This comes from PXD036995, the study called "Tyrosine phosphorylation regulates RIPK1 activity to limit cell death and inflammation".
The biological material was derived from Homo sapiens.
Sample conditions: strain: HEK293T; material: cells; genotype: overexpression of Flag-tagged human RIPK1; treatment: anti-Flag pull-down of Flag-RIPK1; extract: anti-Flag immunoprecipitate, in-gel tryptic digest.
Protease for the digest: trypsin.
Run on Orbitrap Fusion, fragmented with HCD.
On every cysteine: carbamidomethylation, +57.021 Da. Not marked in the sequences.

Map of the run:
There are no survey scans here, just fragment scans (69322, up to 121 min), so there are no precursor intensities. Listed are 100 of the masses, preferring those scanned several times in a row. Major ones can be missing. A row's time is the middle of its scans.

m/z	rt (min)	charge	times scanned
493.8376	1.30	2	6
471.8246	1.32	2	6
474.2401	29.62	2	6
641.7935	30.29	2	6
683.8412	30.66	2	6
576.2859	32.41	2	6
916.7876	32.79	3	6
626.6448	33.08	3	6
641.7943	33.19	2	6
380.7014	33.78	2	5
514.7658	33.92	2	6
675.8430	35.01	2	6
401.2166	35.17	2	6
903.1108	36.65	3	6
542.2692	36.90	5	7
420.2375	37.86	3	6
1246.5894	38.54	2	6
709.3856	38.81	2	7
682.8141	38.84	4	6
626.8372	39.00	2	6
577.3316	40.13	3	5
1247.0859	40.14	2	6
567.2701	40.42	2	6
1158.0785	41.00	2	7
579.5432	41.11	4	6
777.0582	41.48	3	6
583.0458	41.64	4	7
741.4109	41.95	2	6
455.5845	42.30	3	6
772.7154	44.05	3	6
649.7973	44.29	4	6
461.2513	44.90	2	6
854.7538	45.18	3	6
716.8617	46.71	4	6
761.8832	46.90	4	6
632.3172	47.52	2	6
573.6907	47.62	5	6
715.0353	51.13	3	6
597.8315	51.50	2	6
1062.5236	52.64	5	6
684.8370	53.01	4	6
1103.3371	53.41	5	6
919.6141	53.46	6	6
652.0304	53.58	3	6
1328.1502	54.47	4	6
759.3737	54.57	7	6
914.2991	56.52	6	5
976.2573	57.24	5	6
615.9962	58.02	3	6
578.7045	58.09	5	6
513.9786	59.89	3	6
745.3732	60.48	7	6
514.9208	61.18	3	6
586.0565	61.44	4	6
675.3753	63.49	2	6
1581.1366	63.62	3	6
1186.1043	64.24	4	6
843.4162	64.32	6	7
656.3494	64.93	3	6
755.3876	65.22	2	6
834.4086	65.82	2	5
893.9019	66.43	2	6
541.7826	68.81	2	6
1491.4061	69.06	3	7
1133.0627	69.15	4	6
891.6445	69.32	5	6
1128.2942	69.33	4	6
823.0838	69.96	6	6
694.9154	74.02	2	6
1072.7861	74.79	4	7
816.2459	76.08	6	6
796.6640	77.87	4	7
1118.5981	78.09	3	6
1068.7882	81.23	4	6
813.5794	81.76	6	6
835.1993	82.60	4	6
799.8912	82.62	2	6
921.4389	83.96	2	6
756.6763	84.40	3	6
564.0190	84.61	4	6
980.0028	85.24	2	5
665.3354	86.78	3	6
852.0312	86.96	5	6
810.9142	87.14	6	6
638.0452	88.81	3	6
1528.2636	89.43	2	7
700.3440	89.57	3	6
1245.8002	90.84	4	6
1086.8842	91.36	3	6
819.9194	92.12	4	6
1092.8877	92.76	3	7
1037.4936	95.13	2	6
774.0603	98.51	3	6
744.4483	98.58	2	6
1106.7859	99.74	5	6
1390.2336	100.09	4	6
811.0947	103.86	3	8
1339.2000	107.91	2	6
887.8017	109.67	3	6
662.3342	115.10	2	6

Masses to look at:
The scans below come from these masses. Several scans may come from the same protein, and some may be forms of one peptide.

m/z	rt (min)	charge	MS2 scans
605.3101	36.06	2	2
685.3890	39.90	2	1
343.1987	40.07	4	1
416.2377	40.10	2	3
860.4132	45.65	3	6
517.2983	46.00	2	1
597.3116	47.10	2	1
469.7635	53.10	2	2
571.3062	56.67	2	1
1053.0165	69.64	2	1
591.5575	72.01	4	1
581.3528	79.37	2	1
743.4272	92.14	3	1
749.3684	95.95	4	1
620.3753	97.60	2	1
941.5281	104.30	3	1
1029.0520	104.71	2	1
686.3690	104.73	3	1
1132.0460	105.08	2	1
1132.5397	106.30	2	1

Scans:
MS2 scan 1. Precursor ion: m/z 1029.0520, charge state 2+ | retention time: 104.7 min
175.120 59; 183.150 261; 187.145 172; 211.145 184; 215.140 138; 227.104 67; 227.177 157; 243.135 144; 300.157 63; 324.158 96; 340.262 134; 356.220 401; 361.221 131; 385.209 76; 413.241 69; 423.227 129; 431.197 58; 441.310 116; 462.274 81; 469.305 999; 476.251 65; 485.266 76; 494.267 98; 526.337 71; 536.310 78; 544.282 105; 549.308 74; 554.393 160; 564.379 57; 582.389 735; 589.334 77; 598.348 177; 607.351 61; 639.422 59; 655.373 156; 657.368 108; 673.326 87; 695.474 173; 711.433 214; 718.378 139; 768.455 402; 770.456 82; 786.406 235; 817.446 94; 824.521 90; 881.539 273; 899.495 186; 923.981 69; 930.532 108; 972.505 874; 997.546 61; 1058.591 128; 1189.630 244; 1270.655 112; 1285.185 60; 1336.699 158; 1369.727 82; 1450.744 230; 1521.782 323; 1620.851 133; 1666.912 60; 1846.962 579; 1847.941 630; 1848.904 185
Assignment: LPPEVANFMQLVELDVSR
Assignment confidence: firm, 99%
Could also be: none
Source protein: Protein scribble homolog (SCRIB, Q14160)
Annotated peaks:
- y1, 175.12
- a2, 183.15
- b2, 211.15
- internal EVA, 300.16
- internal PPE, 324.16
- y3, 361.22
- internal PPEV, 423.23
- y4, 476.25
- internal PPEVA, 494.27
- b5, 536.31
- y5, 589.33
- b6, 607.35
- y6, 718.38
- y7, 817.45
- y16^2+, 923.98
- y8, 930.53
- y17^2+, 972.51
- y9, 1058.59
- y10, 1189.63
- y11, 1336.70
- y12, 1450.74
- y13, 1521.78
- y14, 1620.85
- y16, 1846.96

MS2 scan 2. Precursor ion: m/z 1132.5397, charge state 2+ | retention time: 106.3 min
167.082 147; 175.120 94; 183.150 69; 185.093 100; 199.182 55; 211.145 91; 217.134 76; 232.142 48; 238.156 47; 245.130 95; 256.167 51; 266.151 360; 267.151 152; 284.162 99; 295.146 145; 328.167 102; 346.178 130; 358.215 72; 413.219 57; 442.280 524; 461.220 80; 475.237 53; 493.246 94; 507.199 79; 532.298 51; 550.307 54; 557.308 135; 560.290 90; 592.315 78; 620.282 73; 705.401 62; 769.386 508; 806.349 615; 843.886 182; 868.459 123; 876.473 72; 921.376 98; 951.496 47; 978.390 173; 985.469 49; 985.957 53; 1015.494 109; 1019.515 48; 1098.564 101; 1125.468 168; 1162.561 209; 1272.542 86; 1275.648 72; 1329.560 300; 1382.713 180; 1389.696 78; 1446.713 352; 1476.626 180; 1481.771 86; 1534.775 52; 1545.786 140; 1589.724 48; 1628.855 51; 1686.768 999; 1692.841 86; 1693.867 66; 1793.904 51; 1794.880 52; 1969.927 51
Assignment: FFPSVPLFGFFGN(+0.98)GEIGCDR
Assignment confidence: firm, 99%
Could also be: none
Source protein: F-box only protein 22 (FBXO22, Q8NEZ5)
Annotated peaks:
- internal PS-H2O, 167.08
- y1, 175.12
- internal PL-CO, 183.15
- internal PS, 185.09
- internal PL, 211.15
- internal FP-CO, 217.13
- internal FP, 245.13
- internal PSV-H2O, 266.15
- a2, 267.15
- internal PSV, 284.16
- b2, 295.15
- internal PLF, 358.22
- b4-H2O, 461.22
- y4, 507.20
- b5-H2O, 560.29
- y5, 620.28
- y7, 806.35
- y15^2+, 843.89
- y8, 921.38
- y9, 978.39
- y18^2+, 985.47
- y10, 1125.47
- y11, 1272.54
- y12, 1329.56
- y13, 1476.63
- y14, 1589.72
- y15, 1686.77
- y18, 1969.93

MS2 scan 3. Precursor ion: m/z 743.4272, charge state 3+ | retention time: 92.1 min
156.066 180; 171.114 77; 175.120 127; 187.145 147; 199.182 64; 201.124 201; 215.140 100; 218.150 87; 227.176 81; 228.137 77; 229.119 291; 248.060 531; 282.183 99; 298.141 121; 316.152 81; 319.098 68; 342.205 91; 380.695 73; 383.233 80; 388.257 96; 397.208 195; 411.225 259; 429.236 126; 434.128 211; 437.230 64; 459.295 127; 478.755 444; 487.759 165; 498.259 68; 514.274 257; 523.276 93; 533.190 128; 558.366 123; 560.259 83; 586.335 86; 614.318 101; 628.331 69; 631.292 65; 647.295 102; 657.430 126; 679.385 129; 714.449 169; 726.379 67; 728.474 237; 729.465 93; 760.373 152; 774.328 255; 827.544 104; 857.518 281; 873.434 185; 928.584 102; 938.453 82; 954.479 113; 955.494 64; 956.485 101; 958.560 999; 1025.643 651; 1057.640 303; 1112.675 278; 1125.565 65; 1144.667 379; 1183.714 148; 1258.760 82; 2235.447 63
Assignment: HDHAVSLLTAASPTIALLLER
Assignment confidence: firm, 99%
Could also be: none
Source protein: Protein scribble homolog (SCRIB, Q14160)
Annotated peaks:
- y1, 175.12
- b7^2+, 380.70
- internal PTIA, 383.23
- b8^2+, 437.23
- b9-H2O^2+, 478.76
- b9^2+, 487.76
- b10-H2O^2+, 514.27
- b10^2+, 523.28
- b5, 560.26
- b6, 647.30
- y6, 714.45
- b7, 760.37
- y7, 827.54
- y8, 928.58
- b9-H2O, 956.49
- y9, 1025.64
- y10, 1112.68
- y11, 1183.71
Apparently also in the isolation window: LDLSVTEAVVAGIAK (2+, m/z 743.44): y2 218.15, b2 229.12, b3 342.21, y4 388.26, b4 429.24, y5 459.30, y6 558.37, y7 657.43, y8 728.47, y9 857.52, y10 958.56, y12 1144.67

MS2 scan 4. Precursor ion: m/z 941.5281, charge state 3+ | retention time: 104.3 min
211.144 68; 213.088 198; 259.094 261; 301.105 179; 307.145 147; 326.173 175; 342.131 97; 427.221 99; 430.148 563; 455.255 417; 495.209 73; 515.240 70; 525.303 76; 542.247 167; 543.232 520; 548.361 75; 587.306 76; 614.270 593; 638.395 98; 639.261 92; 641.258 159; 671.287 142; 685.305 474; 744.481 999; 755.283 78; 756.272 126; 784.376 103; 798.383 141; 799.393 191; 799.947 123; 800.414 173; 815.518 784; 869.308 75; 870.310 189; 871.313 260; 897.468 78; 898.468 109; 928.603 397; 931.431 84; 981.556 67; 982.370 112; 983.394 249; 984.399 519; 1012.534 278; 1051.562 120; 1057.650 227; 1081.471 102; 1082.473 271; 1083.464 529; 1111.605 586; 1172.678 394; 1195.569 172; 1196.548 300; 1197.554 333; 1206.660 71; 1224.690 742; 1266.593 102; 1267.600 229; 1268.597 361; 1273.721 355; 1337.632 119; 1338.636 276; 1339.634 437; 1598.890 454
Assignment: KDPALLSSEAVLPDLTDELAPVFLLR
Assignment confidence: good, 90%
Could also be: none
Source protein: DnaJ homolog subfamily C member 16 (DNAJC16, Q9Y2G8)
Annotated peaks:
- internal LPD, 326.17
- internal PDLT, 427.22
- b5, 525.30
- internal PDLTD, 542.25
- y4, 548.36
- b6, 638.40
- internal PDLTDE, 671.29
- y6, 744.48
- y14^2+, 799.95
- y7, 815.52
- y8, 928.60
- b10, 1012.53
- y9, 1057.65
- b11, 1111.61
- y10, 1172.68
- b12, 1224.69
- y11, 1273.72
- y14, 1598.89

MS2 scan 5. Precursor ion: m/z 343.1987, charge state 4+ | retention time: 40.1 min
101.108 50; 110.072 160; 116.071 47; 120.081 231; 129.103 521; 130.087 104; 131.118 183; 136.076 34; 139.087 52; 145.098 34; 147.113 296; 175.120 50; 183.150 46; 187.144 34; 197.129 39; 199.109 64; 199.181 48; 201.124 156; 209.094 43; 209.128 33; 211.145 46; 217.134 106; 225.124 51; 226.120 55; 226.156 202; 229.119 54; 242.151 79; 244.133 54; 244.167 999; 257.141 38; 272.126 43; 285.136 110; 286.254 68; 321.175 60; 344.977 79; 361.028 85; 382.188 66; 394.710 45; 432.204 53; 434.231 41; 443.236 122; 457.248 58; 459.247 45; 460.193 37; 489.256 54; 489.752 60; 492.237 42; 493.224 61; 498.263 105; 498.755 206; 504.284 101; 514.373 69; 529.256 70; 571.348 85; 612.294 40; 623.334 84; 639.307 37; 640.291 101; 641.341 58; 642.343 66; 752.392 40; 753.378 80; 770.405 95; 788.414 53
Assignment: IQPFHFIKDPK
Assignment confidence: firm, 99%
Could also be: none
Source protein: F-box only protein 22 (FBXO22, Q8NEZ5)
Annotated peaks:
- K immonium, 101.11
- H immonium, 110.07
- F immonium, 120.08
- y1-H2O, 129.10
- y1-NH3, 130.09
- y1, 147.11
- b2-NH3, 225.12
- y2-H2O, 226.16
- b2, 242.15
- y2, 244.17
- internal PFH, 382.19
- internal FHF, 432.20
- internal FIKD, 504.28
- internal PFHF, 529.26
- b5, 623.33
- internal PFHFI, 642.34
- b6-H2O, 752.39
- b6-NH3, 753.38
- b6, 770.41

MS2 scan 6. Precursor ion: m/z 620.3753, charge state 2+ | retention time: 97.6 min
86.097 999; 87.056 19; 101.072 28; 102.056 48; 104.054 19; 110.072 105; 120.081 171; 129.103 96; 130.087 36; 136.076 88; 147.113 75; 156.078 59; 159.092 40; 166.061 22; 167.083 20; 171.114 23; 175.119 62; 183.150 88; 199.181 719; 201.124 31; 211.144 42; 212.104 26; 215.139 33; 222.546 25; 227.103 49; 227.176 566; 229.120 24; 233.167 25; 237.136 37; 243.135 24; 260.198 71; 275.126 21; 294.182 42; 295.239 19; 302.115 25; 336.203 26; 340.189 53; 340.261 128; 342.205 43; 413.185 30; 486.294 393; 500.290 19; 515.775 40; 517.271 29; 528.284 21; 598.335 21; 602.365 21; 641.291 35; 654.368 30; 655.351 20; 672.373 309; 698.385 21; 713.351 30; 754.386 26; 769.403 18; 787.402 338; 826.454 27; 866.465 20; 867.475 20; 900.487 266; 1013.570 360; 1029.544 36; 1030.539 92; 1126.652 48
Assignment: LLLIDWPELK
Assignment confidence: firm, 99%
Could also be: none
Source protein: Structural maintenance of chromosomes flexible hinge domain-containing protein 1 (SMCHD1, A6NHR9)
Annotated peaks:
- L/I immonium, 86.10
- E immonium, 102.06
- y1-H2O, 129.10
- y1-NH3, 130.09
- y1, 147.11
- W immonium, 159.09
- a2, 199.18
- internal ID-CO, 201.12
- internal EL-CO, 215.14
- internal PE, 227.10
- b2, 227.18
- internal ID, 229.12
- internal EL, 243.14
- y2, 260.20
- internal DW, 302.12
- internal PEL, 340.19
- b3, 340.26
- internal LID, 342.21
- internal WPE, 413.19
- y4, 486.29
- internal LIDW, 528.28
- y5-H2O, 654.37
- y5-NH3, 655.35
- y5, 672.37
- y6, 787.40
- y7, 900.49
- y8, 1013.57
- y9, 1126.65

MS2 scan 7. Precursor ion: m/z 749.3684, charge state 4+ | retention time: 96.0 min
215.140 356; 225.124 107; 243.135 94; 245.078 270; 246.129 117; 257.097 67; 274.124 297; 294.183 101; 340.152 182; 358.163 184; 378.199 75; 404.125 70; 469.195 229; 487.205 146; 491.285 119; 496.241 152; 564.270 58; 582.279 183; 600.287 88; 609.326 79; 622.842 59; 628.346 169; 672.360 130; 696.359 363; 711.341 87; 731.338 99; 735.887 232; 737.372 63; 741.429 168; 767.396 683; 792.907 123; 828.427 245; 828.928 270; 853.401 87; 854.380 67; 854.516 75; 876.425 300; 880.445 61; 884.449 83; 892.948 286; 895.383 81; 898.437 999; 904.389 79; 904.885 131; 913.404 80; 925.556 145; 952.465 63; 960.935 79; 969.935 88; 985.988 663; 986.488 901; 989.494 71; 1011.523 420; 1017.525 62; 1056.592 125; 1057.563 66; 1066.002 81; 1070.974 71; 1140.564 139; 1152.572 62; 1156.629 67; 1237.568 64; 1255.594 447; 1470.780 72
Assignment: CNEVKDDDLFHSYTTIMALIHLGSSK
Assignment confidence: good, 90%
Could also be: none
Source protein: F-box only protein 22 (FBXO22, Q8NEZ5)
Annotated peaks:
- y4, 378.20
- b3, 404.13
- y5, 491.29
- y6, 628.35
- y7, 741.43
- y8, 854.52
- b15-H2O^2+, 904.39
- b15-NH3^2+, 904.89
- y9, 925.56
- b16-H2O^2+, 960.94
- b16^2+, 969.94
- y10, 1056.59
- b18^2+, 1070.97

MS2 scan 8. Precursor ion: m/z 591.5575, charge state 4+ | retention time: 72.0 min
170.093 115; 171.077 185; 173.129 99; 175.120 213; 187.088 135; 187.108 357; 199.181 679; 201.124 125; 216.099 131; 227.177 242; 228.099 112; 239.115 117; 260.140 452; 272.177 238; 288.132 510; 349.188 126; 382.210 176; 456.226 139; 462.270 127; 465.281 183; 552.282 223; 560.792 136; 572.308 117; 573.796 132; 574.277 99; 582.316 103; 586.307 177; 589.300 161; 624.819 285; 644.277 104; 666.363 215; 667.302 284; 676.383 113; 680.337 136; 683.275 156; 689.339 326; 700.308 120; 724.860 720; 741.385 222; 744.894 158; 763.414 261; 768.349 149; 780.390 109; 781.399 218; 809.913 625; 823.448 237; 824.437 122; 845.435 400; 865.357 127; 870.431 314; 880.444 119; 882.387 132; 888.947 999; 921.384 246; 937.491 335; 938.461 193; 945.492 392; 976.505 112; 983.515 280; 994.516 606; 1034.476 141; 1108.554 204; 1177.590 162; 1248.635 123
Assignment: SVTWISAGLAEAGHLEGHCLVR
Assignment confidence: firm, 99%
Could also be: none
Source protein: F-box only protein 22 (FBXO22, Q8NEZ5)
Annotated peaks:
- internal VT-CO, 173.13
- y1, 175.12
- b2, 187.11
- internal VT, 201.12
- internal SAG, 216.10
- b4-H2O, 456.23
- y9-NH3^2+, 552.28
- y9^2+, 560.79
- y10^2+, 589.30
- y11^2+, 624.82
- y12-H2O^2+, 680.34
- y12^2+, 689.34
- y13^2+, 724.86
- y6, 741.39
- y14^2+, 781.40
- y15^2+, 809.91
- y16^2+, 845.44
- y7, 870.43
- y17-NH3^2+, 880.44
- y17^2+, 888.95
- y18^2+, 945.49
- y8, 983.52
- y10, 1177.59
- y11, 1248.64

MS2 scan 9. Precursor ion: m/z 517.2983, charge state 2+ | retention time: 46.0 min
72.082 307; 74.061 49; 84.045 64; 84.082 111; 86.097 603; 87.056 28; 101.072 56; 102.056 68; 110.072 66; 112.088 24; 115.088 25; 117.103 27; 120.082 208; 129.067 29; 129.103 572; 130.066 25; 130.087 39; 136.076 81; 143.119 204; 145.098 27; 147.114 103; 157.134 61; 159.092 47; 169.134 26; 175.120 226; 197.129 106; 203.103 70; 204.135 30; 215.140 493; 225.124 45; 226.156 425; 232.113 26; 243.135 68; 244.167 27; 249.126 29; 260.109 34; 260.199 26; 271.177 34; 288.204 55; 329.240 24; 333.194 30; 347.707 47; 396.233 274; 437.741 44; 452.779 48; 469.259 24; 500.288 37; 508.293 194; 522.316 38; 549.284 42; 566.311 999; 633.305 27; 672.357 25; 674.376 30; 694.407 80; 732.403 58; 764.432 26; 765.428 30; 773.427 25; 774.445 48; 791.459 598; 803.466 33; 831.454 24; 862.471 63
Assignment: ELPKPFFR
Assignment confidence: firm, 99%
Could also be: none
Source protein: Protein scribble homolog (SCRIB, Q14160)
Annotated peaks:
- E-H2O immonium, 84.05
- K-NH3 immonium, 84.08
- L/I immonium, 86.10
- a1, 102.06
- R-NH3 immonium, 112.09
- F immonium, 120.08
- y1, 175.12
- a2, 215.14
- b2-H2O, 225.12
- internal PK, 226.16
- b2, 243.14
- y5^2+, 347.71
- y6^2+, 396.23
- y7^2+, 452.78
- y3, 469.26
- p-H2O^2+, 508.29
- y4-NH3, 549.28
- y4, 566.31
- y5, 694.41
- y6, 791.46

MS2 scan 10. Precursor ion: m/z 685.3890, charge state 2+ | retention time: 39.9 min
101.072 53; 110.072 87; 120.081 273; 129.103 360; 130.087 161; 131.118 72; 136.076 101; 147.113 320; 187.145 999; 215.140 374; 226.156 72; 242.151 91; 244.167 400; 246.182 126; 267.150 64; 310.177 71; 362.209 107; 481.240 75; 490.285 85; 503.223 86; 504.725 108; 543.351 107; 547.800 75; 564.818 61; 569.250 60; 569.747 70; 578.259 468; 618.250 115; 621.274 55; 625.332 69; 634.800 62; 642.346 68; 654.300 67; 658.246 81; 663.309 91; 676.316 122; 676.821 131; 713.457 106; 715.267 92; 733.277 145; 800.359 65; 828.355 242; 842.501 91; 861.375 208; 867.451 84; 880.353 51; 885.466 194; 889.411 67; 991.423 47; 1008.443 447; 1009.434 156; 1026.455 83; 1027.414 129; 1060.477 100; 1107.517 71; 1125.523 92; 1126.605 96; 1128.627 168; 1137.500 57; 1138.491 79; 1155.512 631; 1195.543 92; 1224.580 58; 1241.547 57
Same neutral mass as scan 5, at another charge and at about the same time. Recurring here: that scan's b2, y1 and y2.
Assignment: IQPFHFIKDPK
Assignment confidence: good, 90%
Could also be: none
Source protein: F-box only protein 22 (FBXO22, Q8NEZ5)
Annotated peaks:
- Q immonium, 101.07
- H immonium, 110.07
- F immonium, 120.08
- y1-H2O, 129.10
- y1-NH3, 130.09
- y1, 147.11
- y2-H2O, 226.16
- b2, 242.15
- y2, 244.17
- y9^2+, 564.82
- b9, 1126.61
- y9, 1128.63
Apparently also in the isolation window: FEDHEGLPTVVK (2+, m/z 685.86): y2 246.18, y5 543.35, b5 658.25, y7 713.46, b6 715.27, b7 828.36, y8 842.50, b9 1026.46, b10 1125.52

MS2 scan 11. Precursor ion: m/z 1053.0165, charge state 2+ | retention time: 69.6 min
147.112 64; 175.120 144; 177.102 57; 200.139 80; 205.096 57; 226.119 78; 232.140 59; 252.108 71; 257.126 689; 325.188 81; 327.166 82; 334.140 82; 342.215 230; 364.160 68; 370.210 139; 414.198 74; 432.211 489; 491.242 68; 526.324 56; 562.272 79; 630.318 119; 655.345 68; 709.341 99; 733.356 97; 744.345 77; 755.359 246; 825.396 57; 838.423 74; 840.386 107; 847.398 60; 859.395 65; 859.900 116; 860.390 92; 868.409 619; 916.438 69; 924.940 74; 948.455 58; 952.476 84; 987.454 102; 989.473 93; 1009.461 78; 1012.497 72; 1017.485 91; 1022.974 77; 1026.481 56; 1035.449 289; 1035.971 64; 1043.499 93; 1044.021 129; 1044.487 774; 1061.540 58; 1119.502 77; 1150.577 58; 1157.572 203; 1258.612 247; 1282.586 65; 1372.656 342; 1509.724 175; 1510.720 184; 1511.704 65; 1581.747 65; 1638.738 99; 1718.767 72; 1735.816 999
Assignment: AANIPEHNTIGFMFACVGR
Assignment confidence: firm, 99%
Could also be: none
Source protein: F-box only protein 22 (FBXO22, Q8NEZ5)
Annotated peaks:
- y1, 175.12
- internal GF-CO, 177.10
- internal GF, 205.10
- y2, 232.14
- internal HN, 252.11
- b3, 257.13
- internal NIP, 325.19
- a4, 342.22
- internal PEH, 364.16
- b4, 370.21
- y4, 491.24
- y5, 562.27
- y6, 709.34
- b7, 733.36
- y13^2+, 755.36
- y7, 840.39
- b8, 847.40
- y15-H2O^2+, 859.40
- y15-NH3^2+, 859.90
- y15^2+, 868.41
- y16-NH3^2+, 916.44
- y16^2+, 924.94
- b9, 948.46
- y8, 987.45
- y18^2+, 1017.49
- p-H2O^2+, 1044.02
- y9, 1044.49
- b10, 1061.54
- y10, 1157.57
- y11, 1258.61
- y12, 1372.66
- y13, 1509.72
- y13 M+1, 1510.72
- y14, 1638.74
- y15-NH3, 1718.77
- y15, 1735.82

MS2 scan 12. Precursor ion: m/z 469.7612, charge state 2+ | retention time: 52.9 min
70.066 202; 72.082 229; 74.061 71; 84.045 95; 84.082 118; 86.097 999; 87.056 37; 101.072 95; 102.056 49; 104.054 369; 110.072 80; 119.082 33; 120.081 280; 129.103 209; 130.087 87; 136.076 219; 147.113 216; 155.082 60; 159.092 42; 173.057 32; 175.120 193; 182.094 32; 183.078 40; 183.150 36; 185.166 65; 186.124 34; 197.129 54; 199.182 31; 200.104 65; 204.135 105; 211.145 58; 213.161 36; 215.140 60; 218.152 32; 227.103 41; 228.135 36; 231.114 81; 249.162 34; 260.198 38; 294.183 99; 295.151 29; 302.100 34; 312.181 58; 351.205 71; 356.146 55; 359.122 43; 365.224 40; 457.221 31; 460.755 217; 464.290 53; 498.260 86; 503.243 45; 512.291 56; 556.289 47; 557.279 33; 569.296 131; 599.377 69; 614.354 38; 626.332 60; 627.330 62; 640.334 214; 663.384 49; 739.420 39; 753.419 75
Assignment: QFAQLFGK
Assignment confidence: firm, 99%
Could also be: none
Source protein: TNF receptor-associated factor 5 (TRAF5, O00463)
Annotated peaks:
- Q-NH3 immonium, 84.05
- K-NH3 immonium, 84.08
- L/I immonium, 86.10
- a1, 101.07
- F immonium, 120.08
- y1-H2O, 129.10
- y1-NH3, 130.09
- y1, 147.11
- y2-H2O, 186.12
- y2, 204.14
- y3, 351.21
- b4-H2O, 457.22
- p-H2O^2+, 460.76
- y4, 464.29
- y6, 663.38
Apparently also in the isolation window: MGDADYLAAWHR (3+, m/z 469.22): y1 175.12, y2 312.18, y3 498.26, y4 569.30, y5 640.33, y6 753.42

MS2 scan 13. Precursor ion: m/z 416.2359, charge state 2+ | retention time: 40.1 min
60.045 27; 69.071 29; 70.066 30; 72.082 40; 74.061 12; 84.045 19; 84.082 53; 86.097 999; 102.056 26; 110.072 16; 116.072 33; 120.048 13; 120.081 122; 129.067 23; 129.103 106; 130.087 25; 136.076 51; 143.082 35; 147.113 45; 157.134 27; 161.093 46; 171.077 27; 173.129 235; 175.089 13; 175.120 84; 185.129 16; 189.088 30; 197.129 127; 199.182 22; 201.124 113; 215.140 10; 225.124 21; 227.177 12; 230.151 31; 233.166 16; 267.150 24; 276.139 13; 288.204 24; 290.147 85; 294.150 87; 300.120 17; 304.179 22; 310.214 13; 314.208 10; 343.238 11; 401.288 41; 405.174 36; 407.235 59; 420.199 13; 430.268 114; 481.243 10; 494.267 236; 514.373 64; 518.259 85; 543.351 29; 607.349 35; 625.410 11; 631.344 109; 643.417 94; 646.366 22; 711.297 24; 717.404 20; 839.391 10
Assignment: SLILDDR
Assignment confidence: firm, 98%
Could also be: none
Source protein: E3 ubiquitin-protein ligase TRIM9 (TRIM9, Q9C026)
Annotated peaks:
- a1, 60.05
- L/I immonium, 86.10
- a2, 173.13
- y1, 175.12
- internal LI-CO, 199.18
- b2, 201.12
- internal LI, 227.18
- y2, 290.15
- b3, 314.21
- y3, 405.17
- y4, 518.26
- y5, 631.34

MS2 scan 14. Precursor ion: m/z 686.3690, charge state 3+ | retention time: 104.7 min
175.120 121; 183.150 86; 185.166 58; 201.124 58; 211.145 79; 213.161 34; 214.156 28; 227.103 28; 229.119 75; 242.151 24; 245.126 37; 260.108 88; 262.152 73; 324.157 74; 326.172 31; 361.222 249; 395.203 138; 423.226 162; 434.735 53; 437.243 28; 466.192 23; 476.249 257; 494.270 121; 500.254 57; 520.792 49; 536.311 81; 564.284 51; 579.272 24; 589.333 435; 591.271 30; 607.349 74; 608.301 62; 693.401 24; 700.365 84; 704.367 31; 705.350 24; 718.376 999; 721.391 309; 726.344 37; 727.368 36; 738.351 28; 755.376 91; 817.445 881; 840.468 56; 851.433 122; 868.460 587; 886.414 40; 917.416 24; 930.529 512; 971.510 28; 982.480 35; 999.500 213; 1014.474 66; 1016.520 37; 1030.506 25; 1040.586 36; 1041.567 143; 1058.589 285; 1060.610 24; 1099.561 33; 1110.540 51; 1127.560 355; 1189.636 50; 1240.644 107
The same neutral mass as scan 1, at another charge and at about the same time. Recurring here: scan 1's y3, y4, y5, y6, y7, y8, y9 and y10.
Assignment: LPPEVANFMQLVELDVSR
Assignment confidence: firm, 98%
Could also be: none
Source protein: Protein scribble homolog (SCRIB, Q14160)
Annotated peaks:
- y1, 175.12
- a2, 183.15
- internal LV-CO, 185.17
- internal EV-CO, 201.12
- b2, 211.15
- internal LV, 213.16
- internal QL-CO, 214.16
- internal PE, 227.10
- internal EV, 229.12
- internal QL, 242.15
- y2-NH3, 245.13
- internal MQ, 260.11
- y2, 262.15
- internal PPE, 324.16
- internal PEV, 326.17
- y3, 361.22
- internal PPEV, 423.23
- b4, 437.24
- y4, 476.25
- y9-H2O^2+, 520.79
- b5, 536.31
- y5, 589.33
- b6, 607.35
- y6-H2O, 700.37
- b7-NH3, 704.37
- y6, 718.38
- b7, 721.39
- y7, 817.45
- a8, 840.47
- b8-NH3, 851.43
- b8, 868.46
- y8, 930.53
- a9, 971.51
- b9-NH3, 982.48
- b9, 999.50
- y9-H2O, 1040.59
- y9-NH3, 1041.57
- y9, 1058.59
- a10, 1099.56
- b10-NH3, 1110.54
- b10, 1127.56
- y10, 1189.64
- b11, 1240.64

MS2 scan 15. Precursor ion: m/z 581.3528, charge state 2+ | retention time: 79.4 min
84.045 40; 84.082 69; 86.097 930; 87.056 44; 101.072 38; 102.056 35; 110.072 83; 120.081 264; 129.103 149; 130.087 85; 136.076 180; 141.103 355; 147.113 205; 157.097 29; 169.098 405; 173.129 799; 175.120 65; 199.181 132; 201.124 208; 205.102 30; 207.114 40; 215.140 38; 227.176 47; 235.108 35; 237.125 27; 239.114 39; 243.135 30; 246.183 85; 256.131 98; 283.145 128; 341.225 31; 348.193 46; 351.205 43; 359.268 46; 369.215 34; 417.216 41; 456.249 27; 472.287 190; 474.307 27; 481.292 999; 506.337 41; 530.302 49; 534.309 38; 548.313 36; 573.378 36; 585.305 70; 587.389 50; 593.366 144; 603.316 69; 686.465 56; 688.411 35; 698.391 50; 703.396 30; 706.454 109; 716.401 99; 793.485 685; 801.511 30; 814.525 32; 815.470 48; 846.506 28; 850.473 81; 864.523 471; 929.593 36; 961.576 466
Assignment: SLPASLSFLVK
Assignment confidence: firm, 99%
Could also be: none
Source protein: Protein scribble homolog (SCRIB, Q14160)
Annotated peaks:
- K-NH3 immonium, 84.08
- L/I immonium, 86.10
- F immonium, 120.08
- y1-H2O, 129.10
- y1-NH3, 130.09
- internal PA-CO, 141.10
- y1, 147.11
- internal PA, 169.10
- a2, 173.13
- b2, 201.12
- internal SF-CO, 207.11
- internal SF, 235.11
- y2, 246.18
- internal PAS, 256.13
- internal LSF, 348.19
- b4-H2O, 351.21
- y3, 359.27
- b4, 369.22
- b5, 456.25
- y9-H2O^2+, 472.29
- y9^2+, 481.29
- y4, 506.34
- y5, 593.37
- internal PASLSF, 603.32
- y6, 706.45
- y7, 793.49
- y8-H2O, 846.51
- y8, 864.52
- y9, 961.58

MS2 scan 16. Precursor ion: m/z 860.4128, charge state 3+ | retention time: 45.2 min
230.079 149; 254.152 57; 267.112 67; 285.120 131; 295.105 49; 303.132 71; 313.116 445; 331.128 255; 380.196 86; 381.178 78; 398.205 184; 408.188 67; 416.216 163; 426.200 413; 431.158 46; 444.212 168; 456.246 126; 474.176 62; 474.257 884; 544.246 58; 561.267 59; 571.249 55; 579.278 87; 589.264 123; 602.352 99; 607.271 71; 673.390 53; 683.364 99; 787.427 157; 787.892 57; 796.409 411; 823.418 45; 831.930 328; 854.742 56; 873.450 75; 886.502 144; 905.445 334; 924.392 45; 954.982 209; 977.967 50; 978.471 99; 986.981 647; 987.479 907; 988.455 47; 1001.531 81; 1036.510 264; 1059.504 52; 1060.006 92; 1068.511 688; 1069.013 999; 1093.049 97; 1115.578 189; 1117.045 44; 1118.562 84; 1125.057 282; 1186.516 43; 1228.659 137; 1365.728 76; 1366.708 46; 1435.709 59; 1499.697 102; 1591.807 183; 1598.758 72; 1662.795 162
Assignment: unidentified
Several fragments fit a peptide of similar m/z: NGGTLYYM(+15.99)APEHLNDVNAKPTEK (3+, m/z 860.08): y4 474.26, y5 602.35, y6 673.39, y7 787.43, y8 886.50, y9 1001.53, y11 1228.66, y14 1591.81

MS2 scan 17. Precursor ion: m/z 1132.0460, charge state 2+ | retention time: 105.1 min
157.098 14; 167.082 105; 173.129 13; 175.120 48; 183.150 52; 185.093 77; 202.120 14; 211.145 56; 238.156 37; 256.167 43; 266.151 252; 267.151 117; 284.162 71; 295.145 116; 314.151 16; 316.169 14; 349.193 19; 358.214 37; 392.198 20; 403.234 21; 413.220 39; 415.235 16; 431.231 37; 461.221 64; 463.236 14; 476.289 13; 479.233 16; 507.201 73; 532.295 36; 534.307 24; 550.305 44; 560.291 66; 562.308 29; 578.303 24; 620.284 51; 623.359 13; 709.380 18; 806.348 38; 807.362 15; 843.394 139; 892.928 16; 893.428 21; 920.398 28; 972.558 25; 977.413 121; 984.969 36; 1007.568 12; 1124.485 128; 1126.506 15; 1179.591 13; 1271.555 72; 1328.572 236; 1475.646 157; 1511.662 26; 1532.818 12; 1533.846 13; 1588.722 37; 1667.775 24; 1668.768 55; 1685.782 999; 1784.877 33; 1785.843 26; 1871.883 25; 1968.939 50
Against scan 2, this peptide measures about 0.99 Da lighter. Recurring here: that scan's b2, y1, y4, y5 and y7. Shifted by that mass: scan 2's y8 to 920.40, y9 to 977.41, y10 to 1124.49, y11 to 1271.56, y12 to 1328.57.
Assignment: FFPSVPLFGFFGNGEIGCDR
Assignment confidence: firm, 99%
Could also be: none
Source protein: F-box only protein 22 (FBXO22, Q8NEZ5)
Annotated peaks:
- internal PS-CO, 157.10
- internal PS-H2O, 167.08
- y1, 175.12
- internal PL-CO, 183.15
- internal PS, 185.09
- internal PL, 211.15
- internal PSV-H2O, 266.15
- a2, 267.15
- internal PSV, 284.16
- b2, 295.15
- internal PLF, 358.21
- b3, 392.20
- internal PLFG, 415.24
- internal FPSV, 431.23
- b4-H2O, 461.22
- b4, 479.23
- y4, 507.20
- a5, 550.31
- b5-H2O, 560.29
- internal PLFGF, 562.31
- b5, 578.30
- y5, 620.28
- y7, 806.35
- y15^2+, 843.39
- y16^2+, 892.93
- y16^2+ M+1, 893.43
- y8, 920.40
- y9, 977.41
- y18^2+, 984.97
- y10, 1124.49
- y11, 1271.56
- y12, 1328.57
- y13, 1475.65
- y14, 1588.72
- y15-H2O, 1667.78
- y15-NH3, 1668.77
- y15, 1685.78
- y17, 1871.88
- y18, 1968.94

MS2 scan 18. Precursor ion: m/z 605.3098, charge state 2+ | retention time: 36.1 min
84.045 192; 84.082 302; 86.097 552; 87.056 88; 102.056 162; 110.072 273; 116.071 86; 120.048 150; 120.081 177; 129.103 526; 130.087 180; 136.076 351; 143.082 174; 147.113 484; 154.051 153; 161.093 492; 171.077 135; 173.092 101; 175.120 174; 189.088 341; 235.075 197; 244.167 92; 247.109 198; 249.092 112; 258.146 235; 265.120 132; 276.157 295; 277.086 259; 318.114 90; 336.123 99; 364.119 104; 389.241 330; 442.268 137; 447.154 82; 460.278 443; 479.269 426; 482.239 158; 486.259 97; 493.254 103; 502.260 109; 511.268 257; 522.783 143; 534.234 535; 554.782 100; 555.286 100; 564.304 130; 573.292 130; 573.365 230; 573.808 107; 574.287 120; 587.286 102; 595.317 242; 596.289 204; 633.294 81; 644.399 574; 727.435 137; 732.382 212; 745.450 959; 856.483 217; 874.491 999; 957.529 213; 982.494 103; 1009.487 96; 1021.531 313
Assignment: TSM(+15.99)ETALALEK
Assignment confidence: firm, 99%
Could also be: none
Source protein: F-box only protein 22 (FBXO22, Q8NEZ5)
Annotated peaks:
- E-H2O immonium, 84.05
- K-NH3 immonium, 84.08
- L/I immonium, 86.10
- E immonium, 102.06
- y1-H2O, 129.10
- y1-NH3, 130.09
- y1, 147.11
- a2, 161.09
- b2-H2O, 171.08
- internal TA, 173.09
- b2, 189.09
- internal SM(+15.99), 235.08
- internal M(+15.99)E-CO, 249.09
- y2-H2O, 258.15
- y2, 276.16
- internal M(+15.99)E, 277.09
- b3-H2O, 318.11
- b3, 336.12
- internal SM(+15.99)E, 364.12
- y3, 389.24
- y4-H2O, 442.27
- b4-H2O, 447.15
- y4, 460.28
- y9-CH4SO^2+, 479.27
- y9-H2O^2+, 502.26
- y9^2+, 511.27
- y10-CH4SO^2+, 522.78
- y10^2+, 554.78
- y10^2+ M+1, 555.29
- y5, 573.37
- y6, 644.40
- y7-H2O, 727.44
- y7, 745.45
- y8-H2O, 856.48
- y8, 874.49
- y9-CH4SO, 957.53
- y9, 1021.53

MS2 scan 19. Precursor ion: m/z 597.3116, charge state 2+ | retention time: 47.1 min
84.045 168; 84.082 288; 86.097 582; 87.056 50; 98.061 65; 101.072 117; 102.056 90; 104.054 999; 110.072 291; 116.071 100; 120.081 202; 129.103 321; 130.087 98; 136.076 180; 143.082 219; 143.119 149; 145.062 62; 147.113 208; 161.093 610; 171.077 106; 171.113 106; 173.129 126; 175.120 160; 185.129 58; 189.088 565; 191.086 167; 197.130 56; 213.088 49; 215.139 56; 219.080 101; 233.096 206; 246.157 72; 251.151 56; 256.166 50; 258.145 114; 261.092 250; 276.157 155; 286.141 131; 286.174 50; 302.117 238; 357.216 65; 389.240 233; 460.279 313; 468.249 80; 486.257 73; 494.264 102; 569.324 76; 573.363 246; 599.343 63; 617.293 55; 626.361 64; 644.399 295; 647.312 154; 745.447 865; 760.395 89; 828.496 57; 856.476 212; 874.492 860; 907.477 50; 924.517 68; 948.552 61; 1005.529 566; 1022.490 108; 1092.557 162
Relative to scan 18, this peptide measures about 16.00 Da lighter. Shared peaks include that scan's y1, y2, y3, y4, y5, y6, y7 and y8. Shifted by that mass: scan 18's y9 to 1005.53.
Assignment: TSMETALALEK
Assignment confidence: firm, 99%
Could also be: none
Source protein: F-box only protein 22 (FBXO22, Q8NEZ5)
Annotated peaks:
- E-H2O immonium, 84.05
- K-NH3 immonium, 84.08
- L/I immonium, 86.10
- E immonium, 102.06
- M immonium, 104.05
- y1-H2O, 129.10
- y1-NH3, 130.09
- y1, 147.11
- a2, 161.09
- b2-H2O, 171.08
- internal AL, 185.13
- b2, 189.09
- internal SM-CO, 191.09
- internal SM, 219.08
- internal ME-CO, 233.10
- internal ALA, 256.17
- y2-H2O, 258.15
- internal ME, 261.09
- y2, 276.16
- b3-H2O, 302.12
- internal TALA, 357.22
- y3, 389.24
- y4, 460.28
- y9-H2O^2+, 494.26
- y5, 573.36
- y6, 644.40
- y7, 745.45
- y8-H2O, 856.48
- y8, 874.49
- y9, 1005.53
- y10, 1092.56

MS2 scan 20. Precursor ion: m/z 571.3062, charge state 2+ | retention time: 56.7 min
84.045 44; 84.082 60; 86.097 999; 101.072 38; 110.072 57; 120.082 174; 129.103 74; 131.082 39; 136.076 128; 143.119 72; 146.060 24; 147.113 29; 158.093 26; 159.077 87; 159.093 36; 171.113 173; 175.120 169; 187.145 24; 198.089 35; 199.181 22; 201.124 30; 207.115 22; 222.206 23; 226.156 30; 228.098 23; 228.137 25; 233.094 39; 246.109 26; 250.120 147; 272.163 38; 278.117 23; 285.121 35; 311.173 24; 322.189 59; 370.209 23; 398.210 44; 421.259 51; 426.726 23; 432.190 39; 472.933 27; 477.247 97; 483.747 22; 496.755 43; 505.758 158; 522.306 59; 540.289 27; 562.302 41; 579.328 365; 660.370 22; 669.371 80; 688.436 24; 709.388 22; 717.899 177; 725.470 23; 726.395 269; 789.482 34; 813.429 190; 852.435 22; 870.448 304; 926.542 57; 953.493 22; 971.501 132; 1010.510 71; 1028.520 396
Assignment: IGTGSFGTVFR
Assignment confidence: firm, 99%
Could also be: none
Source protein: Serine/threonine-protein kinase A-Raf (ARAF, P10398)
Annotated peaks:
- L/I immonium, 86.10
- F immonium, 120.08
- internal GT-CO, 131.08
- a2, 143.12
- y1-NH3, 158.09
- internal GT, 159.08
- b2, 171.11
- y1, 175.12
- internal TV, 201.12
- internal TGS-H2O, 228.10
- internal TGS, 246.11
- b3, 272.16
- b4-H2O, 311.17
- y2, 322.19
- b5-H2O, 398.21
- y3, 421.26
- y8-H2O^2+, 426.73
- y9-H2O^2+, 477.25
- y10-H2O^2+, 505.76
- y4, 522.31
- p-H2O^2+, 562.30
- y5, 579.33
- y6, 726.40
- y7, 813.43
- y8-H2O, 852.44
- y8, 870.45
- y9-H2O, 953.49
- y9, 971.50
- y10-H2O, 1010.51
- y10, 1028.52

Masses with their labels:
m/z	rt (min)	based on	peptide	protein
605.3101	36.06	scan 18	TSM(+15.99)ETALALEK	FBXO22
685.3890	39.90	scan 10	IQPFHFIKDPK	FBXO22
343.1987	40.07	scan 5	IQPFHFIKDPK	FBXO22
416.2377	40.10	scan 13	SLILDDR	TRIM9
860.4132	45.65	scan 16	unknown	-
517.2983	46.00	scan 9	ELPKPFFR	SCRIB
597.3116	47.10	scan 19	TSMETALALEK	FBXO22
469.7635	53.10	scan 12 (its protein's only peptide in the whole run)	QFAQLFGK	TRAF5 (rests on one peptide)
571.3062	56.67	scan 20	IGTGSFGTVFR	ARAF
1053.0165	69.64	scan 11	AANIPEHNTIGFMFACVGR	FBXO22
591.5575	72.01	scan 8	SVTWISAGLAEAGHLEGHCLVR	FBXO22
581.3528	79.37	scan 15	SLPASLSFLVK	SCRIB
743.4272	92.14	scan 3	HDHAVSLLTAASPTIALLLER	SCRIB
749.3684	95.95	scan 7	CNEVKDDDLFHSYTTIMALIHLGSSK	FBXO22
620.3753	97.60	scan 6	LLLIDWPELK	SMCHD1
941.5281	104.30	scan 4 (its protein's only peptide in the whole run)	KDPALLSSEAVLPDLTDELAPVFLLR	DNAJC16 (rests on one peptide)
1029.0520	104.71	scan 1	LPPEVANFMQLVELDVSR	SCRIB
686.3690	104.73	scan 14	LPPEVANFMQLVELDVSR	SCRIB
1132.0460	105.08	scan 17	FFPSVPLFGFFGNGEIGCDR	FBXO22
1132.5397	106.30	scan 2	FFPSVPLFGFFGN(+0.98)GEIGCDR	FBXO22

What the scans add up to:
- Scans 1, 3, 9, 14 and 15: 4 peptides of Protein scribble homolog (SCRIB, Q14160). These scans cover residues 50-57, 74-91, 165-175 and 928-948 of its 1655 residues.
- Scans 2, 5, 7, 8, 10, 11, 17, 18 and 19: 6 peptides of F-box only protein 22 (FBXO22, Q8NEZ5). These scans cover residues 65-86, 127-137, 187-197, 311-329, 348-367 and 378-403 of its 403 residues.